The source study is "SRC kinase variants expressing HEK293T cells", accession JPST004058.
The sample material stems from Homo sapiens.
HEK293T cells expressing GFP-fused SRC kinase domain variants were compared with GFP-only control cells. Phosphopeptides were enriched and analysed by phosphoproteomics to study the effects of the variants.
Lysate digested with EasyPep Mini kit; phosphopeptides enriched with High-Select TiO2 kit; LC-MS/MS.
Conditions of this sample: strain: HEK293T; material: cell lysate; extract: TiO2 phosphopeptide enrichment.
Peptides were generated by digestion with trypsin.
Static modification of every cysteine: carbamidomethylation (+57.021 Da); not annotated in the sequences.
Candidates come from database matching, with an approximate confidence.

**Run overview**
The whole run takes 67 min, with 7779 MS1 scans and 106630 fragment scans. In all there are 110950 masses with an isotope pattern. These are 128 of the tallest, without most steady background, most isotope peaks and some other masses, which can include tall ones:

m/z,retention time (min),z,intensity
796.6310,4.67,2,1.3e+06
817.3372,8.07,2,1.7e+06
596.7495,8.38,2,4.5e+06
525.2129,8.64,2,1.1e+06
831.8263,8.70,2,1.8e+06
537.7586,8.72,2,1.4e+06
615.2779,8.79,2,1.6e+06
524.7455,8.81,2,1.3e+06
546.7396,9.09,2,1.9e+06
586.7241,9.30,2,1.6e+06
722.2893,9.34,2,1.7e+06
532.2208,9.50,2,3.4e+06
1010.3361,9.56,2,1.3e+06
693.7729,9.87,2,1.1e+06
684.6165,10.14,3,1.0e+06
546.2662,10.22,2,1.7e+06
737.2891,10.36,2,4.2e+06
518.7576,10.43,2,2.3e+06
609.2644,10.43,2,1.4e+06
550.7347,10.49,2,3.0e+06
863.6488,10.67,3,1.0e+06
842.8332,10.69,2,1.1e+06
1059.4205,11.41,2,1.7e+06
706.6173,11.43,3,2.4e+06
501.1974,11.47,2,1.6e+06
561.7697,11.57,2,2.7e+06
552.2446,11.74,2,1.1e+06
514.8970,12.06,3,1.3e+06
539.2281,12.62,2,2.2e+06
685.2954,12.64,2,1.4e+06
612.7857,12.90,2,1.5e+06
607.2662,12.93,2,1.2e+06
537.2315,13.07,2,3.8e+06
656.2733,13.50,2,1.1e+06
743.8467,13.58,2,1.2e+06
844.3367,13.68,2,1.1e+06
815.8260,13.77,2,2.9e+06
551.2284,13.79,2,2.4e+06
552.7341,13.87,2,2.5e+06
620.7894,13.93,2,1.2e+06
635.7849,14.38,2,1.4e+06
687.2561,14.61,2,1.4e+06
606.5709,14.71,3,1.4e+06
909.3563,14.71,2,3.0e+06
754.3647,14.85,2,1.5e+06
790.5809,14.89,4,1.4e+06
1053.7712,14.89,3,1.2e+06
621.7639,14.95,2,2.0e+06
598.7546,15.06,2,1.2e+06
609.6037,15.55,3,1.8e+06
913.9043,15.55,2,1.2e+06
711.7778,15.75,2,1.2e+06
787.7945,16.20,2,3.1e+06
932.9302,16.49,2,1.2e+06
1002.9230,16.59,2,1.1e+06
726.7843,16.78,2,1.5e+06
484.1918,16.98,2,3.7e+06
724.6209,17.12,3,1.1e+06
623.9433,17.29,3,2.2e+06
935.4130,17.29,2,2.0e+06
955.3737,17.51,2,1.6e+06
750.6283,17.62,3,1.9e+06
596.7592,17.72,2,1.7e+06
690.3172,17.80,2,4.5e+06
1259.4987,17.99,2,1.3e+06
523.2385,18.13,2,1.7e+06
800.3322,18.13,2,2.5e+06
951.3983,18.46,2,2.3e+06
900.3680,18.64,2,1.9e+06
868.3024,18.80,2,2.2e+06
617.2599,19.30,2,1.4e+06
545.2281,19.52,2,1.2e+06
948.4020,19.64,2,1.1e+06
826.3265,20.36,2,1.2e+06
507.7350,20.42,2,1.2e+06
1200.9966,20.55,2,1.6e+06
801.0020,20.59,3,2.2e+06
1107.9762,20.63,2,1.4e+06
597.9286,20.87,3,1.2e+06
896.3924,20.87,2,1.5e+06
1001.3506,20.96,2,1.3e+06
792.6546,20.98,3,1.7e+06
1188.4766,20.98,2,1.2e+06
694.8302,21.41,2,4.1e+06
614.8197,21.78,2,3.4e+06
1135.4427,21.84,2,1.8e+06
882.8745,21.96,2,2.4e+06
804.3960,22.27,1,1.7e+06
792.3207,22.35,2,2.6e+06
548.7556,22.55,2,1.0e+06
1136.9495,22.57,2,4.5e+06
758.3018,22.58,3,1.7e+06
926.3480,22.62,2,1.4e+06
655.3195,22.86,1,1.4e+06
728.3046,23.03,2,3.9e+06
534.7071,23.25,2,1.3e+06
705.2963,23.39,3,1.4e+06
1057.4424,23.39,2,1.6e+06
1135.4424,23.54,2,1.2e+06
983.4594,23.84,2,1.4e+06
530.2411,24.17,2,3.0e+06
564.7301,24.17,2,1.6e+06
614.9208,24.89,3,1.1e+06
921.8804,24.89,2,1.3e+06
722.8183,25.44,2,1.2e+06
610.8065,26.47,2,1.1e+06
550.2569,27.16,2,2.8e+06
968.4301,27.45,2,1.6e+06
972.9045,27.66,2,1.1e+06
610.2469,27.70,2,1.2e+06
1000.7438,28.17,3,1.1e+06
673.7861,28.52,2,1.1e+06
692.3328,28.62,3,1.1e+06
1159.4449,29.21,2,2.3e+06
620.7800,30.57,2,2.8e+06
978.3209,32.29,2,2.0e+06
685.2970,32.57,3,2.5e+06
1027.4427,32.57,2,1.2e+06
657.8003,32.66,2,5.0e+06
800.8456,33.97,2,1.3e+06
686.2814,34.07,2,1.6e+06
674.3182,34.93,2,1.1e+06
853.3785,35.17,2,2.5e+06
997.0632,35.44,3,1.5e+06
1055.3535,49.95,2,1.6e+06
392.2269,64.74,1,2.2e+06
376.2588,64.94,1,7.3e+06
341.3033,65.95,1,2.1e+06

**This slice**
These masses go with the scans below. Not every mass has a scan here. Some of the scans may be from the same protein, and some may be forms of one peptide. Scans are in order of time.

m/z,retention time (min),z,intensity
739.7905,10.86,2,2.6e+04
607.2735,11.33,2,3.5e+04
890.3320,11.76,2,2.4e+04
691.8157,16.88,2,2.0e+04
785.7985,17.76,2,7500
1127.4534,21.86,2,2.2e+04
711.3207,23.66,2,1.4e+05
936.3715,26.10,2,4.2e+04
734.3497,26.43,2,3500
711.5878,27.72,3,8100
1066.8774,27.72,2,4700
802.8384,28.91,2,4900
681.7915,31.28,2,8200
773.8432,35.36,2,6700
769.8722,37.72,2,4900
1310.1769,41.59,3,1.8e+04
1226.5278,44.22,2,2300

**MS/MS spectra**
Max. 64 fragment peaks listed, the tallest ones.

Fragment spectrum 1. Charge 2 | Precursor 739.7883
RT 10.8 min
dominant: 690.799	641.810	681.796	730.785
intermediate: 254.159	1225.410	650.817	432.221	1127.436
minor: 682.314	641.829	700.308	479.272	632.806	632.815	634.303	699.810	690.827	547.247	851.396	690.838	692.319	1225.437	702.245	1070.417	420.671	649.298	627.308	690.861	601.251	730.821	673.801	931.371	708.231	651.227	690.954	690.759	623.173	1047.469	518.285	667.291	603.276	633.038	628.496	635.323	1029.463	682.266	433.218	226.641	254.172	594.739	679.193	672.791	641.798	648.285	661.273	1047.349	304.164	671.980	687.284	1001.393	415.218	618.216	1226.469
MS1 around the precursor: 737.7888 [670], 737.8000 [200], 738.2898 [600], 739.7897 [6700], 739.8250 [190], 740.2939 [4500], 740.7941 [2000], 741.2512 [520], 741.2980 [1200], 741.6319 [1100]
Call: RPGS(+79.97)VSS(+79.97)TDQER
Chance of being right: 0.50
Other candidates: RPGS(+79.97)VS(+79.97)STDQER - 0.30; RPGS(+79.97)VSST(+79.97)DQER - 0.10
From: Probable E3 ubiquitin-protein ligase IRF2BPL (IRF2BPL, Q9H1B7)
Annotation (best match): 304.164 is y2; 432.221 is y3; 547.247 is y4; 648.285 is y5; 1001.393 is y8; 1225.410 is y10; 254.159 is b2; 1047.349 is b9; 1070.417 is y9-H3PO4; 1127.436 is y10-H3PO4; 479.272 is b5-H3PO4; 690.799 is prec-H3PO4++; 730.785 is prec-H2O++

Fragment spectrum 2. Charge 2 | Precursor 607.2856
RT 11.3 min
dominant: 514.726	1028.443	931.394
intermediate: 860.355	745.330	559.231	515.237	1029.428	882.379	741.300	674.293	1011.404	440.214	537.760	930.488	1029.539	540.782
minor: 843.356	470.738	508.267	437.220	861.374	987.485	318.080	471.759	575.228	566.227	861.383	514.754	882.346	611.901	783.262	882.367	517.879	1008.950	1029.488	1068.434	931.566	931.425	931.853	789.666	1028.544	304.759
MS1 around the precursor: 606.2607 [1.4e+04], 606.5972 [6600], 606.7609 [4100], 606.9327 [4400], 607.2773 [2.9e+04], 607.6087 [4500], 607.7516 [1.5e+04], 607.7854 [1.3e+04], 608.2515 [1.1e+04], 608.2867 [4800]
Call: GKPADAVY(+79.97)GQK
Chance of being right: 0.99
Other candidates: nothing close
From: Ras GTPase-activating protein-binding protein 1 (G3BP1, Q13283)
Annotation: 575.228 is y4; 674.293 is y5; 745.330 is y6; 860.355 is y7; 931.394 is y8; 1028.443 is y9; 514.726 is y9++; 882.379 is b8

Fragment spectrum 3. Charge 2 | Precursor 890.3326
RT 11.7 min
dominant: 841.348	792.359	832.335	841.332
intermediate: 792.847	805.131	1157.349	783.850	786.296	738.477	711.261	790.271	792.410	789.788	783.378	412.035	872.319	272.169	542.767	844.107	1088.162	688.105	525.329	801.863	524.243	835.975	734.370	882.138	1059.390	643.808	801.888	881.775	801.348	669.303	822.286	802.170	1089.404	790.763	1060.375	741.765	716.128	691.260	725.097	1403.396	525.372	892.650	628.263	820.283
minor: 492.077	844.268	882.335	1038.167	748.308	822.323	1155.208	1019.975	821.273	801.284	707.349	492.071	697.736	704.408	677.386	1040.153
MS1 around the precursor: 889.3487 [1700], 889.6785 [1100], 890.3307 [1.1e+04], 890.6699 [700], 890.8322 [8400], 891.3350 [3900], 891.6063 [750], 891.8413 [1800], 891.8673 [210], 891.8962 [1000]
Call: LSGEHS(+79.97)ESS(+79.97)T(+79.97)PRPR
Chance of being right: 0.30
Other candidates: LSGEHS(+79.97)ES(+79.97)ST(+79.97)PRPR - 0.20; LSGEHS(+79.97)ES(+79.97)S(+79.97)TPRPR - 0.10; other - 0.40
From: Pogo transposable element with ZNF domain (POGZ, Q7Z3K3), if the peptide is right
Annotation (best match): 272.169 is y2; 525.329 is y4; 1089.404 is y8; 790.271 is y12++; 524.243 is b5; 820.283 is b7; 1157.349 is b10-H3PO4; 841.348 is prec-H3PO4++

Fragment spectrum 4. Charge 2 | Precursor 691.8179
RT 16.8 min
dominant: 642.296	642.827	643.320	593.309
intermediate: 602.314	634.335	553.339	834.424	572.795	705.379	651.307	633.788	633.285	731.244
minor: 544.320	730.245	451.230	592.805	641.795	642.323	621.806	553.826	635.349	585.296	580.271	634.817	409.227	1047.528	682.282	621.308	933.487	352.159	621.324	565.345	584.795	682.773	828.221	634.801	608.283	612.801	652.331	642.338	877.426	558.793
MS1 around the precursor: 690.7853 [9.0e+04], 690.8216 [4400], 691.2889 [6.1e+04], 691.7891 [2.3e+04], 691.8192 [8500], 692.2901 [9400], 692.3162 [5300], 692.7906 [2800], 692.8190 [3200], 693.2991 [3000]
Call: AS(+79.97)PNVEAPQPHR
Chance of being right: 0.99
Other candidates: nothing close
From: Lipopolysaccharide-responsive and beige-like anchor protein (LRBA, P50851)
Annotation: 409.227 is y3; 634.335 is y5; 705.379 is y6; 834.424 is y7; 933.487 is y8; 1047.528 is y9; 572.795 is y10++; 352.159 is b4-H3PO4; 451.230 is b5-H3PO4; 580.271 is b6-H3PO4; 651.307 is b7-H3PO4; 642.827 is prec-H3PO4++

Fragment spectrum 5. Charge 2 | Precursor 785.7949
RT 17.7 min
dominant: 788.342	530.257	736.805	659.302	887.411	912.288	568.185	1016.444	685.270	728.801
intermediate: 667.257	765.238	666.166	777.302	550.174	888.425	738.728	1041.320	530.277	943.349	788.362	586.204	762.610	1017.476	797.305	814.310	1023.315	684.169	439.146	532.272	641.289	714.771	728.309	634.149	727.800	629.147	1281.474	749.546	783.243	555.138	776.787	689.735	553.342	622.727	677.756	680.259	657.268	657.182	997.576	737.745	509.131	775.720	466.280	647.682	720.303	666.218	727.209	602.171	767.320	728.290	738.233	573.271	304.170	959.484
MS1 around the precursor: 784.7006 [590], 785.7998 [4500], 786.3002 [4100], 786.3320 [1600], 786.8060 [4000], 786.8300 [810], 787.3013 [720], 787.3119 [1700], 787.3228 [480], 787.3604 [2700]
Call: ES(+79.97)EEEVEEPEER
Chance of being right: 0.90
Other candidates: nothing close
From: Ras GTPase-activating protein-binding protein 1 (G3BP1, Q13283)
Annotation: 530.257 is y4; 659.302 is y5; 788.342 is y6; 887.411 is y7; 1016.444 is y8; 555.138 is b4; 684.169 is b5; 783.243 is b6; 912.288 is b7; 1041.320 is b8; 641.289 is y5-H2O; 586.204 is b5-H3PO4; 666.166 is b5-H2O; 685.270 is b6-H3PO4; 765.238 is b6-H2O; 814.310 is b7-H3PO4; 943.349 is b8-H3PO4; 1023.315 is b8-H2O; 736.805 is prec-H3PO4++; 776.787 is prec-H2O++

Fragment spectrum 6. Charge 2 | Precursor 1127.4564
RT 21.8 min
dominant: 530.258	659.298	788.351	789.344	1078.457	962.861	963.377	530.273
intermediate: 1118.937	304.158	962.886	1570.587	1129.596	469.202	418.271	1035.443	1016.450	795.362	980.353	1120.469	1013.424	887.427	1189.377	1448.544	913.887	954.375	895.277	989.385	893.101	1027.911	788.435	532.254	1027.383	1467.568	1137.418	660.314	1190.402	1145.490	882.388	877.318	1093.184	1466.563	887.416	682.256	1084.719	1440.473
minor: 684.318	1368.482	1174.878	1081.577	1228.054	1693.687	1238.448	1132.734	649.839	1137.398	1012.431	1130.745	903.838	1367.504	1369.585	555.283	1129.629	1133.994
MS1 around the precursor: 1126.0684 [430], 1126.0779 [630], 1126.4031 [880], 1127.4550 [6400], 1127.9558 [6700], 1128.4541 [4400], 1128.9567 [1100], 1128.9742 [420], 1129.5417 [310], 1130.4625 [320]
Relative to scan 5, this peptide measures about 683.32 Da heavier. The peaks in common include that scan's y4, y5, y6, y7 and y8. Moved by the same mass: that scan's b4 to 1238.448 (b10 here), b5 to 1367.504 (b11 here), b6 to 1466.563 (b12 here).
Call: VTEPQEES(+79.97)EEEVEEPEER
Chance of being right: 0.99
Other candidates: nothing close
From: Ras GTPase-activating protein-binding protein 1 (G3BP1, Q13283)
Annotation: 304.158 is y2; 530.258 is y4; 659.298 is y5; 788.351 is y6; 887.416 is y7; 1016.450 is y8; 1145.490 is y9; 1570.587 is y12; 962.861 is y15++; 1027.383 is y16++; 555.283 is b5; 684.318 is b6; 980.353 is b8; 1238.448 is b10; 1367.504 is b11; 1466.563 is b12; 913.887 is y15-H3PO4++; 954.375 is y15-NH3++; 795.362 is b7-H2O; 882.388 is b8-H3PO4; 1448.544 is b12-H2O; 1078.457 is prec-H3PO4++; 1118.937 is prec-NH3++; 1467.568 is b12 M+1

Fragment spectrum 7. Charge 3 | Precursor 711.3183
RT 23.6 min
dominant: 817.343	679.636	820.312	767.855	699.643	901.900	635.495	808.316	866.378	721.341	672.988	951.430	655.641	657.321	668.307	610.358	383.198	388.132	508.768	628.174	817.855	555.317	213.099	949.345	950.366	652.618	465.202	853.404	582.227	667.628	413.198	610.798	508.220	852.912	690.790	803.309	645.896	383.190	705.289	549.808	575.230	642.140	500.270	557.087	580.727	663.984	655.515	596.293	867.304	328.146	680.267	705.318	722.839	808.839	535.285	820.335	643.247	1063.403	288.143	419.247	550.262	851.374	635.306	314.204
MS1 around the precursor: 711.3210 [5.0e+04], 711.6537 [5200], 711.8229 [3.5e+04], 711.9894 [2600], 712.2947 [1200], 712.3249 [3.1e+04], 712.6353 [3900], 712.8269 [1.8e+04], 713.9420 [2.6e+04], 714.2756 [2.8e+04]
Call: ETVAVKPTENNEEEFTS(+79.97)K
Chance of being right: 0.45
Other candidates: ETVAVKPTENNEEEFT(+79.97)SK - 0.40
From: Eukaryotic translation initiation factor 5B (EIF5B, O60841)
Annotation (best match): 820.312 is y6; 949.345 is y7; 1063.403 is y8; 866.378 is y14++; 901.900 is y15++; 951.430 is y16++; 668.307 is y17+++; 500.270 is b5; 535.285 is b10++; 721.341 is b13++; 851.374 is y7-H3PO4; 767.855 is y13-H3PO4++; 808.316 is y13-NH3++; 852.912 is y15-H3PO4++; 383.190 is b4-H2O; 610.358 is b6-H2O; 705.318 is prec-H2O+++

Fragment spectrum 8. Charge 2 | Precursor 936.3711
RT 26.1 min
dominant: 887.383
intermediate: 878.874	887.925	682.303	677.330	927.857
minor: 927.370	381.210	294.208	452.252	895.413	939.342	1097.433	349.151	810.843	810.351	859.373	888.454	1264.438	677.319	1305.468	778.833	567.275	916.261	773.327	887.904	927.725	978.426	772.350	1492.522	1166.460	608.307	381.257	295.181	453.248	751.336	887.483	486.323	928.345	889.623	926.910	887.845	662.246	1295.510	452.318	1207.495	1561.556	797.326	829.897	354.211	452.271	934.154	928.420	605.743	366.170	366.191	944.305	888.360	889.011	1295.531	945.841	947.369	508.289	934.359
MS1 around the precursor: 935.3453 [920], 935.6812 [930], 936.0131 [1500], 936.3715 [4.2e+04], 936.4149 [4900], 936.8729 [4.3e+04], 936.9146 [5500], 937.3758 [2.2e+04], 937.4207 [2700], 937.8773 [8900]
Call: PGPNIES(+79.97)GNEDDDASFK
Chance of being right: 0.99
Other candidates: nothing close
From: Eukaryotic translation initiation factor 5B (EIF5B, O60841)
Annotation: 381.210 is y3; 452.252 is y4; 567.275 is y5; 682.303 is y6; 797.326 is y7; 1097.433 is y10; 1264.438 is y11; 887.845 is y16++; 608.307 is b6; 1305.468 is b12; 1166.460 is y11-H3PO4; 1295.510 is y12-H3PO4; 810.351 is y15-H3PO4++; 349.151 is b4-NH3; 677.330 is b7-H3PO4; 928.345 is b9-H2O; 1207.495 is b12-H3PO4; 1561.556 is b15-NH3; 887.383 is prec-H3PO4++; 927.370 is prec-H2O++; 927.857 is prec-NH3++

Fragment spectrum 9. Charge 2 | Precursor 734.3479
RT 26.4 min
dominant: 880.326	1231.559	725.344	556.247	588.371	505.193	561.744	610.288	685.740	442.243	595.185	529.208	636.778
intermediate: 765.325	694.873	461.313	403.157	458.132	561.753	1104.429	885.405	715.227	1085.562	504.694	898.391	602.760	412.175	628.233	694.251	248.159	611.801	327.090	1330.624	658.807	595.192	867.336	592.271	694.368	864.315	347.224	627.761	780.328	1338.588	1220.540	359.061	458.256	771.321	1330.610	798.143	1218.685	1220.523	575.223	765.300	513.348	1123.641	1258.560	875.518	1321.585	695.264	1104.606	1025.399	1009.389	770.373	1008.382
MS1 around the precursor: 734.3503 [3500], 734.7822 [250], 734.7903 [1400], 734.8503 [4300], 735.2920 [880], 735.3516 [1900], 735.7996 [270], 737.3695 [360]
Call: HVDY(+79.97)VADQIVTK
Chance of being right: 0.99
Other candidates: nothing close
From: DNA topoisomerase 2-alpha (TOP2A, P11388)
Annotation: 248.159 is y2; 347.224 is y3; 588.371 is y5; 1231.559 is y10; 1330.624 is y11; 595.192 is b4; 694.251 is b5; 765.300 is b6; 880.326 is b7; 1008.382 is b8; 504.694 is b8++; 1220.540 is b10; 1321.585 is b11; 1104.429 is b9-NH3; 725.344 is prec-H2O++; 458.132 is int VDY(+79.97); 1009.389 is b8 M+1

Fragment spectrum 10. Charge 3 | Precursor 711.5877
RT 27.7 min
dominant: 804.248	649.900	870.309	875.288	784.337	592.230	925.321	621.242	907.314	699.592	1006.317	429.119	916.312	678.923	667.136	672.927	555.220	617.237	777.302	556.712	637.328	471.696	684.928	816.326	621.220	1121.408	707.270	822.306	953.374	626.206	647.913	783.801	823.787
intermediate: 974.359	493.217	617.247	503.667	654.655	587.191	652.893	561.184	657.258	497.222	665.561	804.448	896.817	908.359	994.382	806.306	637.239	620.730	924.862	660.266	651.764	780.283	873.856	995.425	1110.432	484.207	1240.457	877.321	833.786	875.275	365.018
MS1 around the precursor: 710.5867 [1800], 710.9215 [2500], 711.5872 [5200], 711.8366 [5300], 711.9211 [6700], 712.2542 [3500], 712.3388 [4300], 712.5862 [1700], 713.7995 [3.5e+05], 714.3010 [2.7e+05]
Call: EGPGEEHFEDMAS(+79.97)DEDMK
Chance of being right: 0.99
Other candidates: nothing close
From: AT-rich interactive domain-containing protein 3A (ARID3A, Q99856)
Annotation: 637.239 is y5; 804.248 is y6; 875.288 is y7; 1006.317 is y8; 503.667 is y8++; 561.184 is y9++; 896.817 is y14++; 925.321 is y15++; 777.302 is y7-H3PO4; 908.359 is y8-H3PO4; 823.787 is y13-NH3++; 916.312 is y15-H2O++; 924.862 is y16-H3PO4++; 953.374 is y17-H3PO4++; 994.382 is b9-H2O; 555.220 is b10-H2O++; 1240.457 is b11-H2O; 620.730 is b11-H2O++; 678.923 is prec-H3PO4+++

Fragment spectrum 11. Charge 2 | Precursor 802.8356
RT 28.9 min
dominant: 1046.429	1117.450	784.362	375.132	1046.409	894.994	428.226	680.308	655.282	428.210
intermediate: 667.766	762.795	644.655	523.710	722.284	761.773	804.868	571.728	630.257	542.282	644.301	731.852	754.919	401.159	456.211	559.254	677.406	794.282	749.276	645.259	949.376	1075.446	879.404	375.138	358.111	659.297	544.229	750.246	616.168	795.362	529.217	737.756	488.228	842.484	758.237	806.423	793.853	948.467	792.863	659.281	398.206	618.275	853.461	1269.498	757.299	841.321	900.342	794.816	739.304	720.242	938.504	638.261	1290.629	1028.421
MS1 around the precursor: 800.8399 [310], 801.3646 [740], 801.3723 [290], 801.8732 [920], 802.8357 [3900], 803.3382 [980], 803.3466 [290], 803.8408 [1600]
Call: MDQIAPESDY(+79.97)SLR
Chance of being right: 0.90
Other candidates: nothing close
From: MORC family CW-type zinc finger protein 3 (MORC3, Q14149)
Annotation: 618.275 is y4; 949.376 is y7; 1046.429 is y8; 523.710 is y8++; 1117.450 is y9; 375.132 is b3; 559.254 is b5; 1028.421 is y8-H2O; 358.111 is b3-NH3

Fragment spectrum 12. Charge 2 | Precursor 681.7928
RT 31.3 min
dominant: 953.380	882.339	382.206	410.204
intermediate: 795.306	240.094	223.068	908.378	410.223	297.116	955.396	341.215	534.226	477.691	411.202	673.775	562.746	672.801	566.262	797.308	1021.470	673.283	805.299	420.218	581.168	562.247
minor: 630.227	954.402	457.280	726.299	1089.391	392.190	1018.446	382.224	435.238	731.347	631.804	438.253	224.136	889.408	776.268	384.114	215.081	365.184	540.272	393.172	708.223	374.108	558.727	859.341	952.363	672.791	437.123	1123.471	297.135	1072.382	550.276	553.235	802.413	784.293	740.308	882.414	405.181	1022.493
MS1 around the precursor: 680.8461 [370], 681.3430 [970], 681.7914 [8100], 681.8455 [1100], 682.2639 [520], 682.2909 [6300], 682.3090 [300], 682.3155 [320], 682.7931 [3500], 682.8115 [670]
Call: (-17.03)-QQGLASYDY(+79.97)VR
Chance of being right: 0.55
Other candidates: (-17.03)-QQGLASY(+79.97)DYVR - 0.45
From: Plectin (PLEC, Q15149)
Annotation (best match): 795.306 is y5; 882.339 is y6; 953.380 is y7; 1123.471 is y9; 562.247 is y9++; 240.094 is b2; 297.116 is b3; 410.204 is b4; 731.347 is b7; 1089.391 is b9; 553.235 is y9-H2O++; 223.068 is b2-NH3; 392.190 is b4-H2O; 393.172 is b4-NH3; 1072.382 is b9-NH3; 382.206 is a4; 672.791 is prec-H2O++; 673.283 is prec-NH3++; 562.746 is y9++ M+1

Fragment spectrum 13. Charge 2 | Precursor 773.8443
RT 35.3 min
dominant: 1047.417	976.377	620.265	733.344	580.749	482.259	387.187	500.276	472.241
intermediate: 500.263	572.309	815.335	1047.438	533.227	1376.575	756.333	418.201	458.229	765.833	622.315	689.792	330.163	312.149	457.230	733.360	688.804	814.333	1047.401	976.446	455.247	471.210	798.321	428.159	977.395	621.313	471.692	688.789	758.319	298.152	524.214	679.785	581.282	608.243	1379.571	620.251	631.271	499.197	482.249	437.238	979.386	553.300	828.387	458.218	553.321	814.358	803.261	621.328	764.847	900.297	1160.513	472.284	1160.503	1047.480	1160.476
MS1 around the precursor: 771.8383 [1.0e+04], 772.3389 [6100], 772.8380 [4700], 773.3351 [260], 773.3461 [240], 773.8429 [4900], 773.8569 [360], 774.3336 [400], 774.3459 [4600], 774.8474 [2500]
Call: AVDTLAY(+79.97)LSDGDAR
Chance of being right: 0.99
Other candidates: nothing close
From: ATPase WRNIP1 (WRNIP1, Q96S55)
Annotation: 418.201 is y4; 533.227 is y5; 620.265 is y6; 733.344 is y7; 976.377 is y8; 1047.417 is y9; 524.214 is y9++; 1160.503 is y10; 580.749 is y10++; 631.271 is y11++; 1376.575 is y12; 688.789 is y12++; 387.187 is b4; 500.276 is b5; 814.333 is b7; 679.785 is y12-H2O++; 482.259 is b5-H2O; 553.300 is b6-H2O; 764.847 is prec-H2O++; 330.163 is int DTL; 428.159 is int LAY(+79.97)

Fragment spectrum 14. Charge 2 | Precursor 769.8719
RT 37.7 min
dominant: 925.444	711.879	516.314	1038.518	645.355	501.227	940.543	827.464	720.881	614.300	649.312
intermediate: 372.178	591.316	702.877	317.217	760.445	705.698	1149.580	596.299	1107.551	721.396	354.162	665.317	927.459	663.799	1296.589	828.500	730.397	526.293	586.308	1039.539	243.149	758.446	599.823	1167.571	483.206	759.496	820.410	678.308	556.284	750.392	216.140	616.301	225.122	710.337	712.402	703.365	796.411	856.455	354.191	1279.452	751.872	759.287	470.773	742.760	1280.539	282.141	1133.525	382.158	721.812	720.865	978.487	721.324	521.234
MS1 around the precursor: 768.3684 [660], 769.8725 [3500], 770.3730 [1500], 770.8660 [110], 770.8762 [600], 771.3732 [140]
Call: ELEELS(+79.97)LEAQGIK
Chance of being right: 0.99
Other candidates: nothing close
From: Eukaryotic translation initiation factor 5B (EIF5B, O60841)
Annotation: 317.217 is y3; 516.314 is y5; 645.355 is y6; 758.446 is y7; 925.444 is y8; 1038.518 is y9; 1167.571 is y10; 1296.589 is y11; 372.178 is b3; 501.227 is b4; 614.300 is b5; 827.464 is y8-H3PO4; 940.543 is y9-H3PO4; 470.773 is y9-H3PO4++; 599.823 is y11-H3PO4++; 225.122 is b2-H2O; 354.162 is b3-H2O; 483.206 is b4-H2O; 596.299 is b5-H2O; 796.411 is b7-H3PO4; 586.308 is a5; 720.881 is prec-H3PO4++

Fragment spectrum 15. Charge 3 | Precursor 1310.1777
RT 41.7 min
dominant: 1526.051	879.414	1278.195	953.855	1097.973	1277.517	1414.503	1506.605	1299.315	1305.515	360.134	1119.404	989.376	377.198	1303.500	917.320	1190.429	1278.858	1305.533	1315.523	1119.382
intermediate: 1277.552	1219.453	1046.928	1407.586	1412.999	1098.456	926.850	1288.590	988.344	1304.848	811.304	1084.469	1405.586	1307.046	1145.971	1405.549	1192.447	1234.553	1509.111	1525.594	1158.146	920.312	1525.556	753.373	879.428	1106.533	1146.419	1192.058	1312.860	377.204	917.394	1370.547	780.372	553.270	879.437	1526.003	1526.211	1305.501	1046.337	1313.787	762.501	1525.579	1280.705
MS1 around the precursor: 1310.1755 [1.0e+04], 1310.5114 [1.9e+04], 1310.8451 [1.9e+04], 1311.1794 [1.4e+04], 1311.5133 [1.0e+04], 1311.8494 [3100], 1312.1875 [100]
Call: EETPPPVEPEEEEDTEDAGLDDWEAMAS(+79.97)DEETEK
Chance of being right: 0.85
Other candidates: other - 0.15
From: Eukaryotic translation initiation factor 5B (EIF5B, O60841)
Annotation: 377.204 is y3; 917.320 is y7; 988.344 is y8; 1119.382 is y9; 1190.429 is y10; 1525.556 is y26++; 360.134 is b3; 879.414 is b8; 1234.553 is b11; 1407.586 is y12-H3PO4; 1277.517 is prec-H3PO4+++

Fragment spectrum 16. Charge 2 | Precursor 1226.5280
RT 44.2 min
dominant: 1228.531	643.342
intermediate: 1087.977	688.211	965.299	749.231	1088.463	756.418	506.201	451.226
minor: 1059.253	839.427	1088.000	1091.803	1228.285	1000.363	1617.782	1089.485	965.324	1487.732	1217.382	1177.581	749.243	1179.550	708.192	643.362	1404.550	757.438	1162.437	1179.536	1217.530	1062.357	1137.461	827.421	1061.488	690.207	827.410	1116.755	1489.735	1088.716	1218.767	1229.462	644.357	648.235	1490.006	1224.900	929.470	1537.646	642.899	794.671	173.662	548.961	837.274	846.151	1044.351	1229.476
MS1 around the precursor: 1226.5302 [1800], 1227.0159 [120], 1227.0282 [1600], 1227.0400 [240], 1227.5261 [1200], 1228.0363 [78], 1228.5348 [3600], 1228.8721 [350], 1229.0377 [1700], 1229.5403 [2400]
Call: YNPMY(+79.97)SEPVDQEYLPEELR
Chance of being right: 0.90
Other candidates: nothing close
From: ATPase WRNIP1 (WRNIP1, Q96S55)
Annotation: 643.342 is y5; 756.418 is y6; 1487.732 is y12; 1087.977 is y17++; 506.201 is b4; 749.231 is b5; 965.299 is b7; 1062.357 is b8; 1044.351 is b8-H2O; 1217.530 is prec-H2O++

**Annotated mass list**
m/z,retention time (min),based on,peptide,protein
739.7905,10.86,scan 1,RPGS(+79.97)VSS(+79.97)TDQER (site uncertain),IRF2BPL
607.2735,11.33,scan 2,GKPADAVY(+79.97)GQK,G3BP1
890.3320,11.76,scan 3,LSGEHS(+79.97)ESS(+79.97)T(+79.97)PRPR (only a guess),"POGZ, if the peptide is right"
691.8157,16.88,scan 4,AS(+79.97)PNVEAPQPHR,LRBA
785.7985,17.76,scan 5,ES(+79.97)EEEVEEPEER,G3BP1
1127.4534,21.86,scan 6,VTEPQEES(+79.97)EEEVEEPEER,G3BP1
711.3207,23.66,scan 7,ETVAVKPTENNEEEFTS(+79.97)K (site uncertain),EIF5B
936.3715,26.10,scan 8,PGPNIES(+79.97)GNEDDDASFK,EIF5B
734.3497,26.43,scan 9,HVDY(+79.97)VADQIVTK,TOP2A
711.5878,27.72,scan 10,EGPGEEHFEDMAS(+79.97)DEDMK,ARID3A
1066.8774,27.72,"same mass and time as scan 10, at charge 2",EGPGEEHFEDMAS(+79.97)DEDMK,ARID3A
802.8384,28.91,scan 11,MDQIAPESDY(+79.97)SLR,MORC3
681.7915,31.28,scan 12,(-17.03)-QQGLASYDY(+79.97)VR (site uncertain),PLEC
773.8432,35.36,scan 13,AVDTLAY(+79.97)LSDGDAR,WRNIP1
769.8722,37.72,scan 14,ELEELS(+79.97)LEAQGIK,EIF5B
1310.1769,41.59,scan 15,EETPPPVEPEEEEDTEDAGLDDWEAMAS(+79.97)DEETEK,EIF5B
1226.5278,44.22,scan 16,YNPMY(+79.97)SEPVDQEYLPEELR,WRNIP1

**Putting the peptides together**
- Scans 2, 5 and 6: 3 peptides of Ras GTPase-activating protein-binding protein 1 (G3BP1, Q13283). These scans cover residues 49-59 and 142-159 of its 466 residues.
- Scans 7, 8, 14 and 15: 4 peptides of Eukaryotic translation initiation factor 5B (EIF5B, O60841). These scans cover residues 61-73, 77-94, 208-224 and 484-517 of its 1220 residues.
- Scans 13 and 16: 2 peptides of ATPase WRNIP1 (WRNIP1, Q96S55). These scans cover residues 428-441 and 637-655 of its 665 residues.